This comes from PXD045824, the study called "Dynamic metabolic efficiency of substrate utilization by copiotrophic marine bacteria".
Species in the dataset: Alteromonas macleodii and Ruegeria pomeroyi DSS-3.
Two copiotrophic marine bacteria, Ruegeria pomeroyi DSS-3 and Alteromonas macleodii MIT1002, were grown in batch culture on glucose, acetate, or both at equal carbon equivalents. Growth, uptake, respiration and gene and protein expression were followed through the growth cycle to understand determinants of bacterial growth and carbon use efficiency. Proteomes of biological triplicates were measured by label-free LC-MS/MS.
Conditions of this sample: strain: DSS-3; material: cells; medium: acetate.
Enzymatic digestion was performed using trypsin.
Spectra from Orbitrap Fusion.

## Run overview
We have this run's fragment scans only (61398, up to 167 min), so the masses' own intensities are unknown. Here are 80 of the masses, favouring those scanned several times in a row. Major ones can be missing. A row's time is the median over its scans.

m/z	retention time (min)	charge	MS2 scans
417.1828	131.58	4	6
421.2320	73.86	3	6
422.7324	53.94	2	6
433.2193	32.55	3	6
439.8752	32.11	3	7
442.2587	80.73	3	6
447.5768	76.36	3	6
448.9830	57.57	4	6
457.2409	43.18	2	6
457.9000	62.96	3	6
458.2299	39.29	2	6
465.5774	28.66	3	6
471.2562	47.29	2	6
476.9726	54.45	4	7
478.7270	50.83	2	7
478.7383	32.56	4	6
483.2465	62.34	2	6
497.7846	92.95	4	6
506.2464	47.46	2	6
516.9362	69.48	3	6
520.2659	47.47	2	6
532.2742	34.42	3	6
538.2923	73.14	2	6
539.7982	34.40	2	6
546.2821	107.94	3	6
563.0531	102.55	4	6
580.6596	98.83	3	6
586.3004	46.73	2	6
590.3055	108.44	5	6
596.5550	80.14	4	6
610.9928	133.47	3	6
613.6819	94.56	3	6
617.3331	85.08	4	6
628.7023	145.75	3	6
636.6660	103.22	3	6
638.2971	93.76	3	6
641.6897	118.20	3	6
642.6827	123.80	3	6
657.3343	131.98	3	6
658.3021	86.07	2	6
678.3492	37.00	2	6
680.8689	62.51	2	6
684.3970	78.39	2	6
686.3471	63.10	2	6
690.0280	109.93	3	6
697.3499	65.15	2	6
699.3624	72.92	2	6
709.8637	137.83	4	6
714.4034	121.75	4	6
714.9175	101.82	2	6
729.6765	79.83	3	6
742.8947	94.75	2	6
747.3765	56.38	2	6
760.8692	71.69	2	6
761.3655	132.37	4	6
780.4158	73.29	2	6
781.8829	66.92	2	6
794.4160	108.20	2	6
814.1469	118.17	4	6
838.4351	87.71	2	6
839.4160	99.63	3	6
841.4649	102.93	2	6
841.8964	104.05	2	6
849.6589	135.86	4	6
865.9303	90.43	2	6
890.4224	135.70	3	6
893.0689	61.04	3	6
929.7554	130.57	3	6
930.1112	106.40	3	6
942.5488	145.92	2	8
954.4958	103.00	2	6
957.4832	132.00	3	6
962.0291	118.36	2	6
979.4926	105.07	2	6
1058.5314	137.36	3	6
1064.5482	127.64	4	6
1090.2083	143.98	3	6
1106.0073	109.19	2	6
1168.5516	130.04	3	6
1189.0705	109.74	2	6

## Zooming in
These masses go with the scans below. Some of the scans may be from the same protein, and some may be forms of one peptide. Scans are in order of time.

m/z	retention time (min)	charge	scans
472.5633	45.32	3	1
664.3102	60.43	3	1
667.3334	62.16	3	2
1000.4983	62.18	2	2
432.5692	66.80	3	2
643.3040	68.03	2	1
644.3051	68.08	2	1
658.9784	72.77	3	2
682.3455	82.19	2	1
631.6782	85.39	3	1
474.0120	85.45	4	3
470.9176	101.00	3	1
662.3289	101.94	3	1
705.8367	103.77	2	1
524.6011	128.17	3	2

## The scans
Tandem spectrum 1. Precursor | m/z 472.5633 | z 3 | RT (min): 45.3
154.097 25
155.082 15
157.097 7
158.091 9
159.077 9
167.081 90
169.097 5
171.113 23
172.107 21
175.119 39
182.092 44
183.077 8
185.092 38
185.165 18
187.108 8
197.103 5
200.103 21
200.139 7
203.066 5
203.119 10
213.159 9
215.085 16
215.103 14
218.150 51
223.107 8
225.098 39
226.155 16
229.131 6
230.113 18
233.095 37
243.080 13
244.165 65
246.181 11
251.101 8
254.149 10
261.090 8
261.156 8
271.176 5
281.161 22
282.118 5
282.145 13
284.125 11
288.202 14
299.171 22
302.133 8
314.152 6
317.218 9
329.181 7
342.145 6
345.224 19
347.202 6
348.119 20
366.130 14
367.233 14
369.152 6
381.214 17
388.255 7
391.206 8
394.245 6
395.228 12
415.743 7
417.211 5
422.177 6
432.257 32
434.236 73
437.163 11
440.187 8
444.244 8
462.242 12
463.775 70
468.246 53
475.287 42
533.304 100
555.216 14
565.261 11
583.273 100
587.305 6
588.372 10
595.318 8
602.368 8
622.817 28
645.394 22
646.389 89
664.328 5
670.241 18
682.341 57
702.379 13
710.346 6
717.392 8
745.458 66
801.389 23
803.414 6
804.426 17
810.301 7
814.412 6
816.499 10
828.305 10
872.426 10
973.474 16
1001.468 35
Best candidate: SHGSADDTGISAAVK
Confidence: 0.90
Also possible: none
From: Phosphate acyltransferase (plsX, Q5LQJ6)
Peak assignments:
475.287: y5
225.098: b2
645.394: y7
670.241: b7
555.216: b6
246.181: y2
588.372: y6
828.305: b9
317.218: y3
440.187: b5
810.301: b9-H2O
388.255: y4
369.152: b4
422.177: b5-H2O
197.103: a2
282.118: b3
Further peaks fit a co-eluting peptide: EMVDSYAK [z=2] - y2 218.150, b2 261.090, y3 381.214, y4 468.246, y5 583.273, y6 682.341

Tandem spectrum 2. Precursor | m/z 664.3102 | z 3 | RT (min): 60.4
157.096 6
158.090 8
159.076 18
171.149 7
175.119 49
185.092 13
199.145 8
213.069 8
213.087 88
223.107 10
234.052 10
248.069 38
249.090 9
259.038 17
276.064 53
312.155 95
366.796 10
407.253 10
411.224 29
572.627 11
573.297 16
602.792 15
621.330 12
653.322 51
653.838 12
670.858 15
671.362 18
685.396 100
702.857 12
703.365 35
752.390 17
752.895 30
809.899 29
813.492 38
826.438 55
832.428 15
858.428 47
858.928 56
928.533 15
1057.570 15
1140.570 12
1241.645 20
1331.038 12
Best candidate: DC[Carbamidomethyl]PDVVTM[Oxidation]EDKPSQVVR
Confidence: 0.99
Also possible: none
From: Phosphate acyltransferase (plsX, Q5LQJ6)
Peak assignments:
685.396: y6
312.155: PDV internal
213.087: PD internal
858.928: y15(2+) 13C
826.438: y15-CH4SO(2+)
276.064: b2
653.322: y11(2+)
175.119: y1
858.428: y15(2+)
813.492: y7
248.069: a2
752.895: y13(2+) 13C
411.224: PDVV internal
809.899: y14(2+)
1241.645: y11-CH4SO
671.362: y12-CH4SO(2+) 13C
752.390: y13(2+)
602.792: y10(2+)
670.858: y12-CH4SO(2+)
1057.570: y9
928.533: y8
185.092: PS internal
702.857: y12(2+)
572.627: y15(3+)
407.253: y7(2+)
249.090: TM[Oxidation] internal
199.145: VV internal
158.090: y1-NH3
171.149: VV-CO internal
157.096: PS-CO internal

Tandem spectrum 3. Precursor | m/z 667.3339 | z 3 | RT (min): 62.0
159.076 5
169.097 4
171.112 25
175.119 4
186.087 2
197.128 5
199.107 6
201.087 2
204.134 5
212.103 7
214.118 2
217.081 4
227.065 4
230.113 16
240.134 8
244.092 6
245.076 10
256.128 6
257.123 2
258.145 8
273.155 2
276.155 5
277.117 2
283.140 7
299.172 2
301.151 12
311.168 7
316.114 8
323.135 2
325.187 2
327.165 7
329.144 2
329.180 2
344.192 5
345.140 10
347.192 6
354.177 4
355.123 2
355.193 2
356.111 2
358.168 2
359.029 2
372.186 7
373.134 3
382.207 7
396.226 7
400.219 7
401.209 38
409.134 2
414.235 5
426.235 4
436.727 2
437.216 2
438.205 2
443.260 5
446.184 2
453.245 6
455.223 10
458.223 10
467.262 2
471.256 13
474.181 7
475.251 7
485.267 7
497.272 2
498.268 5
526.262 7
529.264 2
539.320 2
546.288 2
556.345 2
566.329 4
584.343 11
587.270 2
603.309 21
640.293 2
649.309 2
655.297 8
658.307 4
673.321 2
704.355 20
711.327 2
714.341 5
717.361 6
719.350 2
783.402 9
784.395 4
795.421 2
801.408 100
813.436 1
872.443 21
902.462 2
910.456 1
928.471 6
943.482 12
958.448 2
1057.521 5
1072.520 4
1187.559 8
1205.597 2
Best candidate: VASAAALTQDEAAPTGAQAEK
Confidence: 0.99
Also possible: none
From: Phosphate acyltransferase (plsX, Q5LQJ6)
Peak assignments:
801.408: y8
401.209: y8(2+)
171.112: b2
603.309: y6
872.443: y9
704.355: y7
230.113: TQ internal
471.256: b6
301.151: ASAA internal
943.482: y10
584.343: b7
345.140: TQD internal
458.223: y4-NH3
455.223: PTGAQ internal
245.076: DE internal
783.402: y8-H2O
316.114: DEA internal
240.134: b3-H2O
1187.559: y12
258.145: b3
400.219: b5
474.181: TQDE internal
526.262: PTGAQA internal
212.103: TQ-H2O internal
475.251: y4
327.165: APTG internal
382.207: b5-H2O
311.168: b4-H2O
347.192: y3
256.128: PTG internal
244.092: QD internal
453.245: b6-H2O
199.107: PT internal
928.471: b10
159.076: AS internal
1057.521: b11
414.235: ALTQ internal
443.260: a6
276.155: y2
658.307: y13(2+)
169.097: AP internal
217.081: DE-CO internal
227.065: DE-H2O internal
566.329: b7-H2O
1072.520: y11
373.134: QDE internal
546.288: y5
329.144: QAE internal
329.180: b4
201.087: EA internal
257.123: GAQ internal
436.727: y9(2+)
529.264: y5-NH3
355.123: QDE-H2O internal
556.345: a7
649.309: y13-H2O(2+)
214.118: AAA internal
910.456: b10-H2O
813.436: b9

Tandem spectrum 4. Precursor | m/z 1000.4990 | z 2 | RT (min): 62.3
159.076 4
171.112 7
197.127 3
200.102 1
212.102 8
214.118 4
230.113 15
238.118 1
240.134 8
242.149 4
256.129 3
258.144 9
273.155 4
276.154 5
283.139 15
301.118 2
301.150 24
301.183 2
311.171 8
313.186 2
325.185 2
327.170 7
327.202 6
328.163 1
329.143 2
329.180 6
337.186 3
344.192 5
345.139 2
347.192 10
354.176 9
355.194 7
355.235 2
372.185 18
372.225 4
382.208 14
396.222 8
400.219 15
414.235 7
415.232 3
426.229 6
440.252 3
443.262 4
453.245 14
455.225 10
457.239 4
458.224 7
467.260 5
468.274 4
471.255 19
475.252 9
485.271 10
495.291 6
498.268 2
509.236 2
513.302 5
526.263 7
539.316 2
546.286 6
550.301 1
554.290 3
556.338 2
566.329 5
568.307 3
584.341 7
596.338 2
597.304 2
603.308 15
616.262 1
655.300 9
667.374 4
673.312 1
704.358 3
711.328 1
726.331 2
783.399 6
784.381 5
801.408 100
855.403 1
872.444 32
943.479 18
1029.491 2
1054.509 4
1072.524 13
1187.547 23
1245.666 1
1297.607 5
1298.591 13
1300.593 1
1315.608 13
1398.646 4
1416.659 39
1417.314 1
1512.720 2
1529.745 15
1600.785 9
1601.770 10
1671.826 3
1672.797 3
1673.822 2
The same neutral mass as scan 3, in a different charge state and at about the same time. Shared peaks include scan 3's y5, y6, y7, y8, y9, y10, y11 and y12.
Best candidate: VASAAALTQDEAAPTGAQAEK
Confidence: 0.99
Also possible: none
From: Phosphate acyltransferase (plsX, Q5LQJ6)
Peak assignments:
801.408: y8
1416.659: y14
872.444: y9
301.150: ASAA internal
1187.547: y12
471.255: b6
943.479: y10
230.113: TQ internal
400.219: b5
603.308: y6
1529.745: y15
453.245: b6-H2O
382.208: b5-H2O
1072.524: y11
1315.608: y13
1298.591: y13-NH3
347.192: y3
455.225: PTGAQ internal
1600.785: y16
475.252: y4
258.144: b3
240.134: b3-H2O
311.171: b4-H2O
212.102: TQ-H2O internal
584.341: b7
171.112: b2
526.263: PTGAQA internal
414.235: ALTQ internal
458.224: y4-NH3
327.202: AAAL internal
783.399: y8-H2O
546.286: y5
329.180: b4
566.329: b7-H2O
1297.607: y13-H2O
276.154: y2
784.381: y8-NH3
443.262: a6
159.076: AS internal
372.225: a5
667.374: b8-H2O
214.118: AAA internal
1398.646: y14-H2O
457.239: y4-H2O
1054.509: y11-H2O
704.358: y7
1671.826: y17
256.129: PTG internal
1512.720: y15-NH3
329.143: QAE internal
345.139: TQD internal
328.163: GAQA internal
238.118: PTG-H2O internal
200.102: AQ internal

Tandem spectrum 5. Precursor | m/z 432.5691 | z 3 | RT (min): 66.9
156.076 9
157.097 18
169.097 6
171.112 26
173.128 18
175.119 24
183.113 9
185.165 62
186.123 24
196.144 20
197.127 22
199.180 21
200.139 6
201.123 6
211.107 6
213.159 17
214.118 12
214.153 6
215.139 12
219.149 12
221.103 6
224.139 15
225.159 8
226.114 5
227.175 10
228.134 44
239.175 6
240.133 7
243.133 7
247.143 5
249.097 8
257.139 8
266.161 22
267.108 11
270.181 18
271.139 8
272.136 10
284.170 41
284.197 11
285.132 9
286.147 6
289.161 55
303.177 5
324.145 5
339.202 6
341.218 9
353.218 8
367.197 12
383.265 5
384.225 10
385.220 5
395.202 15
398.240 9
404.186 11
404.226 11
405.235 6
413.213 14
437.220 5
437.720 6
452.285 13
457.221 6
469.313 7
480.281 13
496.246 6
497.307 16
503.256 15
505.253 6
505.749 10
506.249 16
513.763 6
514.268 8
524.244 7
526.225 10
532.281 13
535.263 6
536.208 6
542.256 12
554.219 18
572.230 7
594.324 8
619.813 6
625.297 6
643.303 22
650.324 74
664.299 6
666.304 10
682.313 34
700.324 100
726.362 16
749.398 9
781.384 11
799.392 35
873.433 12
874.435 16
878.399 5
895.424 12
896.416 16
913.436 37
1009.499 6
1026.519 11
Best candidate: VGLLNVGTEEHK
Confidence: 0.99
Also possible: none
From: Phosphate acyltransferase (plsX, Q5LQJ6)
Peak assignments:
700.324: y6
284.170: y2
913.436: y8
799.392: y7
682.313: y6-H2O
266.161: y2-H2O
643.303: y5
270.181: b3
157.097: b2
896.416: y8-NH3
497.307: b5
395.202: y3-H2O
413.213: y3
480.281: b5-NH3
895.424: y8-H2O
542.256: y4
1026.519: y9
284.197: GLL internal
781.384: y7-H2O
384.225: LNVG internal
341.218: LLN internal
398.240: GLLN internal
271.139: NVG internal
514.268: y9(2+) 13C
524.244: y4-H2O
469.313: a5
513.763: y9(2+)
457.221: y8(2+)
505.253: y9-NH3(2+)
1009.499: y9-NH3
625.297: y5-H2O
383.265: b4
Further peaks fit a co-eluting peptide: QLLEAGVHFGHQTQR [z=4] - y1 175.119, y2 303.177, y3 404.226, y4 532.281, y6 726.362, y7 873.433

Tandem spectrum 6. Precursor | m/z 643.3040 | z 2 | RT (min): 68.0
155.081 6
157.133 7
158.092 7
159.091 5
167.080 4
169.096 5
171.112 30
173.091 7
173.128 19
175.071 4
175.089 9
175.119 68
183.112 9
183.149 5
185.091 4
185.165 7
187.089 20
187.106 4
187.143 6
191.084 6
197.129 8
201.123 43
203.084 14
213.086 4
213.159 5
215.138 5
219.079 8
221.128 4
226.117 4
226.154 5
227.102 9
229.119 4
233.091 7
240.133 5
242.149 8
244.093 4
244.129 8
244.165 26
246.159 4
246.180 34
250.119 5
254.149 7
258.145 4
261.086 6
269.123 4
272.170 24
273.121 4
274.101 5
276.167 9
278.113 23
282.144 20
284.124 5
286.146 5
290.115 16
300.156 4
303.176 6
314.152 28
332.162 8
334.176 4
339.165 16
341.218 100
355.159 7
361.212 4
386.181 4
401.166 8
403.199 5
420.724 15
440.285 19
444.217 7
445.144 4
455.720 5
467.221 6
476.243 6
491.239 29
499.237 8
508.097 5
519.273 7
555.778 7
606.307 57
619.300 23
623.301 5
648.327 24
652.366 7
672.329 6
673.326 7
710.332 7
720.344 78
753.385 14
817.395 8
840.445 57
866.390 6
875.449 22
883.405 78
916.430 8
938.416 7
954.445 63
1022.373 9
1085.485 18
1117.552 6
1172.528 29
Best candidate: LSMAYTQGMQR
Confidence: 0.99
Also possible: none
From: Transcriptional regulator PecS (pecS, Q5LMI0)
Peak assignments:
720.344: y6
883.405: y7
175.119: y1
954.445: y8
201.123: b2
1172.528: y10
491.239: y4
314.152: b3-H2O
619.300: y5
173.128: a2
1085.485: y9
290.115: SMA internal
183.112: b2-H2O
332.162: b3
158.092: y1-NH3
866.390: y7-NH3
303.176: y2
403.199: b4

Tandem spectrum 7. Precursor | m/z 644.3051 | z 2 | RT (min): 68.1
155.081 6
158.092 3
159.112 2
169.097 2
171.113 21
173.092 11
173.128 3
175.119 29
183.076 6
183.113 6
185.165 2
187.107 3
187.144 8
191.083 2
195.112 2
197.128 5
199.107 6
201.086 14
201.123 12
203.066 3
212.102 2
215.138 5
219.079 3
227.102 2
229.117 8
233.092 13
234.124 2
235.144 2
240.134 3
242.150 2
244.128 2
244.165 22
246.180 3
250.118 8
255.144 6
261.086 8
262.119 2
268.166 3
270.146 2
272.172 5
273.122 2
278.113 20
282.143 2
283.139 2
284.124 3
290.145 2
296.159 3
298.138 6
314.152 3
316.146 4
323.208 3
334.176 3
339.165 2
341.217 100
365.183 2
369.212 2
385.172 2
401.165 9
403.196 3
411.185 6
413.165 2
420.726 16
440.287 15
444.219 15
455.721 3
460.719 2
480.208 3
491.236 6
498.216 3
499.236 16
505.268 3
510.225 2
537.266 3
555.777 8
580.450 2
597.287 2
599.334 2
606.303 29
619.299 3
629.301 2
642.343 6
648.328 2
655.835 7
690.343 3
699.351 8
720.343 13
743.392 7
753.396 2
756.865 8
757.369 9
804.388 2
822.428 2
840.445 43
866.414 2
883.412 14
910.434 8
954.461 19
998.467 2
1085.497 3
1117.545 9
Best candidate: LSMAYTQGMQR selected as M+2
Confidence: 0.99
Also possible: none
From: Transcriptional regulator PecS (pecS, Q5LMI0)
Peak assignments:
175.119: y1
954.461: y8
883.412: y7
720.343: y6
201.123: b2
491.236: y4
183.113: b2-H2O
619.299: y5
1085.497: y9
158.092: y1-NH3
314.152: b3-H2O
173.128: a2
403.196: b4

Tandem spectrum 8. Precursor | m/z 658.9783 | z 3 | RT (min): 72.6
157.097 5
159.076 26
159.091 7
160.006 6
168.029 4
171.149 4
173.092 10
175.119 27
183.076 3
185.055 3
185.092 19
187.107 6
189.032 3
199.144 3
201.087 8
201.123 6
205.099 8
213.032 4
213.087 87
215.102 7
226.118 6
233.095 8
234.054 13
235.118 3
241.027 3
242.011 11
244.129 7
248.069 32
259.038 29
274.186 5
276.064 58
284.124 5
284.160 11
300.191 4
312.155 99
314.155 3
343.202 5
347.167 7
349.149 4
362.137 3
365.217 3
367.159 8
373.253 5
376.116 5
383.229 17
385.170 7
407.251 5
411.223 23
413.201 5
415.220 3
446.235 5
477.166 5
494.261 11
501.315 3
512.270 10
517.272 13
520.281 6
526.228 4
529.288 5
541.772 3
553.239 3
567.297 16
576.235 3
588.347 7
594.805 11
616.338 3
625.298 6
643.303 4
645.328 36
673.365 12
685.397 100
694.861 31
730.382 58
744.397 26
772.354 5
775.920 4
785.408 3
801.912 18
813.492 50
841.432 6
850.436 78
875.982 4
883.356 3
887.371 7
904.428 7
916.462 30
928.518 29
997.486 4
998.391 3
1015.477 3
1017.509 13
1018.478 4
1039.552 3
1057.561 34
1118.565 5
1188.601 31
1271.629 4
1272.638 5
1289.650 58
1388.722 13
Relative to scan 2, this peptide measures about 16.00 Da lighter. Shared peaks include scan 2's b2, y1, y6, y7, y7(2+), y8 and y9. Shifted by that mass, divided by the ion's charge: that scan's y10(2+) to 594.805, y11(2+) to 645.328, y12(2+) to 694.861, y13(2+) to 744.397, y14(2+) to 801.912.
Best candidate: DC[Carbamidomethyl]PDVVTMEDKPSQVVR
Confidence: 0.99
Also possible: none
From: Phosphate acyltransferase (plsX, Q5LQJ6)
Peak assignments:
685.397: y6
312.155: PDV internal
213.087: PD internal
850.436: y15(2+)
276.064: b2
1289.650: y11
813.492: y7
645.328: y11(2+)
1057.561: y9
248.069: a2
1188.601: y10
694.861: y12(2+)
928.518: y8
175.119: y1
744.397: y13(2+)
411.223: PDVV internal
185.092: PS internal
801.912: y14(2+)
567.297: y15(3+)
1388.722: y12
594.805: y10(2+)
512.270: PDVVT internal
205.099: TM-CO internal
233.095: TM internal
588.347: y5
215.102: DV internal
244.129: DK internal
841.432: y15-H2O(2+)
187.107: DV-CO internal
201.123: VT internal
520.281: y9-H2O(2+)
477.166: TMED internal
407.251: y7(2+)
376.116: MED internal
1272.638: y11-H2O 13C
373.253: y3
343.202: y6(2+)
529.288: y9(2+)
157.097: PS-CO internal
274.186: y2
1271.629: y11-H2O
171.149: VV-CO internal
300.191: VVT internal
501.315: y4
415.220: DVVT internal
362.137: TME internal
199.144: VV internal
1039.552: y9-H2O

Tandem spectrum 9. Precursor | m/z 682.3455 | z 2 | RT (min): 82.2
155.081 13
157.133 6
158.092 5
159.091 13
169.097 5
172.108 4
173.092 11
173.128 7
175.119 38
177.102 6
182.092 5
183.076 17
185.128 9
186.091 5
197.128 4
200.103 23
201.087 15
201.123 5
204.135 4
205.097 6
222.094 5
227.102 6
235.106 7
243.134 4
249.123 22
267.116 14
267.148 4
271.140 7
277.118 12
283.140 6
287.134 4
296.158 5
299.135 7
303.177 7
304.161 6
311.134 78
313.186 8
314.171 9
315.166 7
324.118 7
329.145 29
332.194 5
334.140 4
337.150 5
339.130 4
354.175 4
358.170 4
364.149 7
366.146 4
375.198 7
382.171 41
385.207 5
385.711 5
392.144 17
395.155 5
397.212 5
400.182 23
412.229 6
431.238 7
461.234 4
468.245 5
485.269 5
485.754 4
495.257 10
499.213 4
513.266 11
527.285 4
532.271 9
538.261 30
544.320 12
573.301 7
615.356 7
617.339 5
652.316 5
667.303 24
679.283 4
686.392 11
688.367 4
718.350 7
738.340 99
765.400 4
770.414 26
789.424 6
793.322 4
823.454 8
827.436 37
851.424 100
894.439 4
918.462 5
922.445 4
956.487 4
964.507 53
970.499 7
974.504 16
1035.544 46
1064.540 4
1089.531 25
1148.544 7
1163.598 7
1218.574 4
Best candidate: EAQALIAEYAER
Confidence: 0.99
Also possible: none
From: Phosphate acyltransferase (plsX, Q5LQJ6)
Peak assignments:
851.424: y7
738.340: y6
311.134: b3-H2O
964.507: y8
1035.544: y9
382.171: b4-H2O
175.119: y1
538.261: y4
329.145: b3
667.303: y5
400.182: b4
200.103: AQ internal
183.076: b2-H2O
201.087: b2
513.266: b5
173.092: a2
495.257: b5-H2O
314.171: IAE internal
185.128: AL internal
313.186: QAL internal
235.106: YA internal
364.149: AEY internal
375.198: y3
271.140: AQA internal
1163.598: y10
573.301: y10-H2O(2+)
157.133: AL-CO internal
304.161: y2
158.092: y1-NH3
296.158: IAE-H2O internal
485.269: a5
287.134: y2-NH3
358.170: y3-NH3
172.108: AQ-CO internal
Further peaks fit a co-eluting peptide: FEDFGPELQQR [z=2] - b2 277.118, y2 303.177, b3 392.144, y3 431.238, y4 544.320, y6 770.414, y7 827.436, y8 974.504, y9 1089.531, y10 1218.574

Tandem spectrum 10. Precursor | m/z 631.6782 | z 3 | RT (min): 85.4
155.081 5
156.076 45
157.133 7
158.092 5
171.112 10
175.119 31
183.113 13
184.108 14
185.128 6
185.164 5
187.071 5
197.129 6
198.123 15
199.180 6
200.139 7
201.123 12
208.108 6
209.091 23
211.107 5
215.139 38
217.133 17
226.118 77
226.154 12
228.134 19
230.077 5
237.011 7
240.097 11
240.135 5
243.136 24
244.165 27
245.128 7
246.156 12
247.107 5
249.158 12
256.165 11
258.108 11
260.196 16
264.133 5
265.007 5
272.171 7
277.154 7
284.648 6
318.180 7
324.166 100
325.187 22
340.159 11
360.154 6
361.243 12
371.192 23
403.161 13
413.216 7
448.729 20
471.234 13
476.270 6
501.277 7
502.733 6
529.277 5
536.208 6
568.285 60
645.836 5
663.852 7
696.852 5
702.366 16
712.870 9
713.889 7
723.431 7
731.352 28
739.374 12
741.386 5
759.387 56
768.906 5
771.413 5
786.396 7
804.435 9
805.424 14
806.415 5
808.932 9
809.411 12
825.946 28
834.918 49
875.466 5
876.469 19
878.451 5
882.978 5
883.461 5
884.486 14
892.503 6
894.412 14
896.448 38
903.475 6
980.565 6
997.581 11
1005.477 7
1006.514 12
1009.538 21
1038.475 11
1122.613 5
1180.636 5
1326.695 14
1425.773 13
Best candidate: KNPQVGFILHGPEDTLK
Confidence: 0.99
Also possible: none
From: Phosphate acyltransferase (plsX, Q5LQJ6)
Peak assignments:
226.118: b2-NH3
759.387: y7
896.448: y8
825.946: y15(2+)
371.192: y7-H2O(2+)
325.187: PQV internal
1009.538: y9
448.729: y8(2+)
260.196: y2
702.366: y6
1326.695: y12
884.486: b8
1425.773: y13
361.243: y3
997.581: b9
340.159: NPQ internal
663.852: y12(2+)
318.180: GFI internal
476.270: y4
980.565: b9-NH3
771.413: b7
741.386: y7-H2O
1122.613: y10
768.906: y14-NH3(2+)
529.277: PQVGF internal

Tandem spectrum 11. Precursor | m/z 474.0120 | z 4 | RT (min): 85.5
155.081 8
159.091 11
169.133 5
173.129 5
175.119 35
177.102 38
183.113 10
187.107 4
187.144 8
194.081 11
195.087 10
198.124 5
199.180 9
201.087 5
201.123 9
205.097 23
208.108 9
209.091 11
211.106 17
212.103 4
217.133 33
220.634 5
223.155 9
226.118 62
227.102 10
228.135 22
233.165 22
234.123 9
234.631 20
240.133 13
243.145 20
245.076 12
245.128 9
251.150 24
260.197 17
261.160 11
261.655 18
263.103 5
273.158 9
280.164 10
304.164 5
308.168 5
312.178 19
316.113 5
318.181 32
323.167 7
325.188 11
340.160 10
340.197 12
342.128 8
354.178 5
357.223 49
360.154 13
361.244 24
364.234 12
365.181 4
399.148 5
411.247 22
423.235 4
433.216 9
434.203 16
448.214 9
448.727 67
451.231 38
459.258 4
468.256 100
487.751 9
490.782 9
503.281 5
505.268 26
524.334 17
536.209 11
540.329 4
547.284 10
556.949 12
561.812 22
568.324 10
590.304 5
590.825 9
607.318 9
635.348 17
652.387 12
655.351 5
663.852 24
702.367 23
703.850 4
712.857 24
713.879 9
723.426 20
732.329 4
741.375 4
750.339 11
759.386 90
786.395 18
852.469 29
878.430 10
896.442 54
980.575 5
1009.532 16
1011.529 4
The same neutral mass as scan 10, in a different charge state and at about the same time. Recurring here: scan 10's y2, y3, y6, y7, y8, y8(2+), y9 and y12(2+).
Best candidate: KNPQVGFILHGPEDTLK
Confidence: 0.98
Also possible: none
From: Phosphate acyltransferase (plsX, Q5LQJ6)
Peak assignments:
468.256: b4
759.386: y7
448.727: y8(2+)
226.118: b2-NH3
896.442: y8
177.102: GF-CO internal
451.231: b4-NH3
318.181: GFI internal
505.268: y9(2+)
251.150: LH internal
361.244: y3
663.852: y12(2+)
205.097: GF internal
702.367: y6
561.812: y10(2+)
228.135: QV internal
233.165: FI-CO internal
234.631: b4(2+)
243.145: b2
260.197: y2
635.348: y11(2+)
1009.532: y9
245.076: ED internal
340.197: b3
364.234: ILH internal
325.188: PQV internal
209.091: PE-H2O internal
261.160: FI internal
227.102: PE internal
340.160: NPQ internal
195.087: HG internal
878.430: y8-H2O
223.155: LH-CO internal
490.782: b9-NH3(2+)
607.318: b6-NH3
342.128: PED internal
155.081: GP internal
323.167: b3-NH3
304.164: b6-NH3(2+)
655.351: y12-NH3(2+)
399.148: GPED internal
741.375: y7-H2O
212.103: NP internal

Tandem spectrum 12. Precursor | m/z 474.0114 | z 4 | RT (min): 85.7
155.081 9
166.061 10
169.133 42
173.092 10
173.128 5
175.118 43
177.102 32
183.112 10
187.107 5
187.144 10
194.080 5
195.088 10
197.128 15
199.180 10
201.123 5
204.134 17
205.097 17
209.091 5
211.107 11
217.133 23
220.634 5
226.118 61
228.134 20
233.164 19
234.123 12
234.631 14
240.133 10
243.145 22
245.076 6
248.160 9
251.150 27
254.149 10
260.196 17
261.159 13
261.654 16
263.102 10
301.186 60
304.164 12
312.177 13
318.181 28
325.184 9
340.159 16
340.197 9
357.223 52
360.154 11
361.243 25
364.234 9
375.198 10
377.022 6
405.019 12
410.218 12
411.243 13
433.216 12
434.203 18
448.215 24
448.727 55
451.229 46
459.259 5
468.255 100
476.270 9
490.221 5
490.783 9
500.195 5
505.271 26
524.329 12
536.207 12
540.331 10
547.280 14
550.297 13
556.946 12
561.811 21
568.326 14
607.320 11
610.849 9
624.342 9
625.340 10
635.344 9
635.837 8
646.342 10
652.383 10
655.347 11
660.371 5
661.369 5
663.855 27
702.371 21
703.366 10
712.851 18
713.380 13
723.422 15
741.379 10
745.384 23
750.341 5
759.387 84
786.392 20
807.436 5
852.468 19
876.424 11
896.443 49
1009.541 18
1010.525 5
Same precursor as scan 11 and at about the same time. Shared peaks include that scan's y6, y7, y8, y8(2+), y9(2+), y10(2+), y11(2+) and y12(2+).
Best candidate: KNPQVGFILHGPEDTLK
Confidence: 0.98
Also possible: none
From: Phosphate acyltransferase (plsX, Q5LQJ6)
Peak assignments:
468.255: b4
759.387: y7
226.118: b2-NH3
448.727: y8(2+)
896.443: y8
451.229: b4-NH3
177.102: GF-CO internal
318.181: GFI internal
663.855: y12(2+)
251.150: LH internal
505.271: y9(2+)
361.243: y3
243.145: b2
702.371: y6
561.811: y10(2+)
228.134: QV internal
233.164: FI-CO internal
205.097: GF internal
260.196: y2
340.159: NPQ internal
234.631: b4(2+)
550.297: b5-NH3
261.159: FI internal
304.164: b6-NH3(2+)
607.320: b6-NH3
655.347: y12-NH3(2+)
741.379: y7-H2O
195.088: HG internal
364.234: ILH internal
624.342: b6
490.783: b9-NH3(2+)
325.184: PQV internal
635.344: y11(2+)
155.081: GP internal
476.270: y4
340.197: b3
245.076: ED internal

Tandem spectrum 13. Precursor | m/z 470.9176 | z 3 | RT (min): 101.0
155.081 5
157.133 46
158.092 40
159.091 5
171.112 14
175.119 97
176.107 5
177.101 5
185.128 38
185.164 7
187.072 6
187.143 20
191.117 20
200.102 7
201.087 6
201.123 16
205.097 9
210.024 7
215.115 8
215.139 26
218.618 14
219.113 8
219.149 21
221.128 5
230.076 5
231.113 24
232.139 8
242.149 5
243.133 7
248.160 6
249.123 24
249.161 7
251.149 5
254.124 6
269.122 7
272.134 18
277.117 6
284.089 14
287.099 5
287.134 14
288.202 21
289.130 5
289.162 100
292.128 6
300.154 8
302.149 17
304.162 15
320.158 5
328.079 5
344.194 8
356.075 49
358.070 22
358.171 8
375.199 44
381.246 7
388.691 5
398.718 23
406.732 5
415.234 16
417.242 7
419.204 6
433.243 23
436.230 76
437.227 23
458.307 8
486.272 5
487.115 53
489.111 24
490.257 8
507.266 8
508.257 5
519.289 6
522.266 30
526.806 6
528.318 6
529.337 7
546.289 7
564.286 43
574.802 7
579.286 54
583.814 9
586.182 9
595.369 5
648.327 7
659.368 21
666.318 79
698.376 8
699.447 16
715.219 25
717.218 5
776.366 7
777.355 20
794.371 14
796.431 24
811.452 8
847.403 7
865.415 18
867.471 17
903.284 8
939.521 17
Best candidate: LAFTLAQSGFAER
Confidence: 0.99
Also possible: none
From: Phosphate acyltransferase (plsX, Q5LQJ6)
Peak assignments:
175.119: y1
666.318: y6
579.286: y5
157.133: a2
375.199: y3
158.092: y1-NH3
185.128: b2
522.266: y4
433.243: b4
777.355: y7-NH3
865.415: y8
302.149: AFT-H2O internal
415.234: b4-H2O
304.162: y2
794.371: y7
287.134: y2-NH3
358.171: y3-NH3
847.403: y8-H2O
776.366: y7-H2O
292.128: SGF internal
528.318: b5-H2O
388.691: y7-H2O(2+)
320.158: AFT internal

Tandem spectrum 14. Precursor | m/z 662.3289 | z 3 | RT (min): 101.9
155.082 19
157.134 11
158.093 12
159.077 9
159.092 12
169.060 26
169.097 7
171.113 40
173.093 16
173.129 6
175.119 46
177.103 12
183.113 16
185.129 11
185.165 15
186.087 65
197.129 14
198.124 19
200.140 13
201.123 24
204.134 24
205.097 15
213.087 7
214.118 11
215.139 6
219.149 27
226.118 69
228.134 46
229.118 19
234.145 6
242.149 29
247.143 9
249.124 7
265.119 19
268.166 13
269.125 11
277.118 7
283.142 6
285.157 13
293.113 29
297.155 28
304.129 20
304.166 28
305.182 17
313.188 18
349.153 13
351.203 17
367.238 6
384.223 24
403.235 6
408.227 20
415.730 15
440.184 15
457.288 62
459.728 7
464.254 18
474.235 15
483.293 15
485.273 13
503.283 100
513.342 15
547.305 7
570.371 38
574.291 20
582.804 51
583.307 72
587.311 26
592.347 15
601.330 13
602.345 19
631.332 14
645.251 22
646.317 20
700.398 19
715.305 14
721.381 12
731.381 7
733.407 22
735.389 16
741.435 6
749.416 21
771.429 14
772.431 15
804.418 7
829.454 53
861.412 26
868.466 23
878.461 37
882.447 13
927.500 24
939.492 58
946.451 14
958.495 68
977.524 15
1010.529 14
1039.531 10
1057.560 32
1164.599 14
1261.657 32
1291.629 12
Best candidate: ANYEFVGFVEGSDIPGKR
Confidence: 0.99
Also possible: none
From: Phosphate acyltransferase (plsX, Q5LQJ6)
Peak assignments:
958.495: y9
186.087: b2
457.288: y4
829.454: y8
175.119: y1
570.371: y5
1057.560: y10
1261.657: y12
304.166: FVG internal
169.060: b2-NH3
772.431: y7
440.184: YEF internal
631.332: y12(2+)
349.153: b3
268.166: IPG internal
158.093: a2
403.235: VGFV internal

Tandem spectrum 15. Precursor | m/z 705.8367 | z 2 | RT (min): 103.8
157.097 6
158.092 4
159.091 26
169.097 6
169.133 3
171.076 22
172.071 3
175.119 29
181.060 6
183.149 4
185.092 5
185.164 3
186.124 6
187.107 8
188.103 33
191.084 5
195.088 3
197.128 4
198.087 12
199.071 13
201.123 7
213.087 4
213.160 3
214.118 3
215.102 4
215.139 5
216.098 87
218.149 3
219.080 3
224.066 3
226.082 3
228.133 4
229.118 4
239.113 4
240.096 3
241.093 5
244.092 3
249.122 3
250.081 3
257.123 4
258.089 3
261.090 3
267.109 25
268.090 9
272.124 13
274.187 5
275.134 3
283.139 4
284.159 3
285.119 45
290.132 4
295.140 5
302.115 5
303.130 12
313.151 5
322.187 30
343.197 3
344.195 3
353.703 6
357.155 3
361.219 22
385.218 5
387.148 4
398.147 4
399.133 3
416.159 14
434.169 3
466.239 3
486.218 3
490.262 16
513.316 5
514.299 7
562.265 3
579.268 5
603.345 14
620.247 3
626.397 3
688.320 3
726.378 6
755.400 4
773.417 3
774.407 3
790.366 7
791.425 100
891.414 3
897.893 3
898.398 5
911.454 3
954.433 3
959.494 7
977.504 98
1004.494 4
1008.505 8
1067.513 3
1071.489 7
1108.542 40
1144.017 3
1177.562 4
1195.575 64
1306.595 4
Best candidate: NTSMWSTLESVR
Confidence: 0.99
Also possible: none
From: Phosphate acyltransferase (plsX, Q5LQJ6)
Peak assignments:
791.425: y7
977.504: y8
216.098: b2
1195.575: y10
285.119: b3-H2O
1108.542: y9
188.103: a2
175.119: y1
159.091: imm. W
361.219: y3
490.262: y4
603.345: y5
416.159: b4-H2O
199.071: b2-NH3
303.130: b3
198.087: b2-H2O
187.107: SV internal
959.494: y8-H2O
169.097: SV-H2O internal
191.084: SM-CO internal
215.139: TL internal
274.187: y2
197.128: TL-H2O internal
1177.562: y10-H2O
158.092: y1-NH3
275.134: a3
773.417: y7-H2O
219.080: SM internal
620.247: b5
434.169: b4
344.195: y3-NH3

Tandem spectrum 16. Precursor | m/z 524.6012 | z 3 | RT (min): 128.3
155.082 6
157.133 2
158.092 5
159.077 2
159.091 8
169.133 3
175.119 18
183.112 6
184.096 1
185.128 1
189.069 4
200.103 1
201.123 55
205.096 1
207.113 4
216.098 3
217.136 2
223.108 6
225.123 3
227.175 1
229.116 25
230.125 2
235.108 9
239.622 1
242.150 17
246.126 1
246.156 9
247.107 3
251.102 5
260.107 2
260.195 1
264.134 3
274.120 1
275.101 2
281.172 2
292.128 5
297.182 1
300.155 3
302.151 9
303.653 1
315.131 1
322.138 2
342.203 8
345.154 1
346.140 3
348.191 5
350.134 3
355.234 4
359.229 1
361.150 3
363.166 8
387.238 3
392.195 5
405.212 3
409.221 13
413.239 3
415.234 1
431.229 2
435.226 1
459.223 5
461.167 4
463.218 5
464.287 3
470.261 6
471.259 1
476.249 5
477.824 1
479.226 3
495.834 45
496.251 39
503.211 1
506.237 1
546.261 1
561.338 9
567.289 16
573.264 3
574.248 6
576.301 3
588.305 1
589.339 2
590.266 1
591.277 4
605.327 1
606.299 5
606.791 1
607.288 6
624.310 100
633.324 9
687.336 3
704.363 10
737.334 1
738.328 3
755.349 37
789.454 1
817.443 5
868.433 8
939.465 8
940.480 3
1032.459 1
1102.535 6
Best candidate: DLLQYALMGASYAR
Confidence: 0.99
Also possible: none
From: Phosphate acyltransferase (plsX, Q5LQJ6)
Peak assignments:
624.310: y6
201.123: a2
496.251: y4
755.349: y7
229.116: b2
175.119: y1
242.150: LQ internal
567.289: y5
409.221: y3
704.363: b6
302.151: LMG internal
246.156: y2
235.108: YA internal
633.324: b5
342.203: b3
939.465: y9
363.166: QYA internal
868.433: y8
607.288: y6-NH3
1102.535: y10
223.108: SY-CO internal
470.261: b4
392.195: y3-NH3
348.191: YAL internal
606.299: y6-H2O
476.249: LQYA internal
292.128: QY internal
817.443: b7
251.102: SY internal
158.092: y1-NH3
207.113: YA-CO internal
355.234: LLQ internal
189.069: MG internal
405.212: LQY internal
264.134: QY-CO internal
738.328: y7-NH3
479.226: y4-NH3
216.098: GAS internal
687.336: b6-NH3
260.107: MGA internal
157.133: AL-CO internal
322.138: ASY internal
159.077: AS internal
789.454: a7
737.334: y7-H2O
185.128: AL internal
303.653: y6-H2O(2+)
227.175: LL internal
605.327: a5
239.622: y4-H2O(2+)
606.791: y11-H2O(2+)

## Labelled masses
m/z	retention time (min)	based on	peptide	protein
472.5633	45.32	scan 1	SHGSADDTGISAAVK	plsX
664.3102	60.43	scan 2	DC[Carbamidomethyl]PDVVTM[Oxidation]EDKPSQVVR	plsX
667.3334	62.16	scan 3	VASAAALTQDEAAPTGAQAEK	plsX
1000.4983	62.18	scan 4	VASAAALTQDEAAPTGAQAEK	plsX
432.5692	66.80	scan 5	VGLLNVGTEEHK	plsX
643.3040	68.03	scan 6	LSMAYTQGMQR	pecS
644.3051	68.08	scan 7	LSMAYTQGMQR selected as M+2	pecS
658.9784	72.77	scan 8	DC[Carbamidomethyl]PDVVTMEDKPSQVVR	plsX
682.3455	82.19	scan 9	EAQALIAEYAER	plsX
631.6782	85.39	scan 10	KNPQVGFILHGPEDTLK	plsX
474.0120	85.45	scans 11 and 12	KNPQVGFILHGPEDTLK	plsX
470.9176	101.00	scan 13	LAFTLAQSGFAER	plsX
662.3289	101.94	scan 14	ANYEFVGFVEGSDIPGKR	plsX
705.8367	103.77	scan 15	NTSMWSTLESVR	plsX
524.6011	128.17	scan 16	DLLQYALMGASYAR	plsX

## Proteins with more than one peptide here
- Scans 1, 2, 3, 4, 5, 8, 9, 10, 11, 12, 13, 14, 15 and 16: 10 peptides of Phosphate acyltransferase (plsX, Q5LQJ6). These scans cover residues 41-57, 74-90, 94-105, 168-181, 191-202, 209-238, 315-342 and 347-367 of its 371 residues.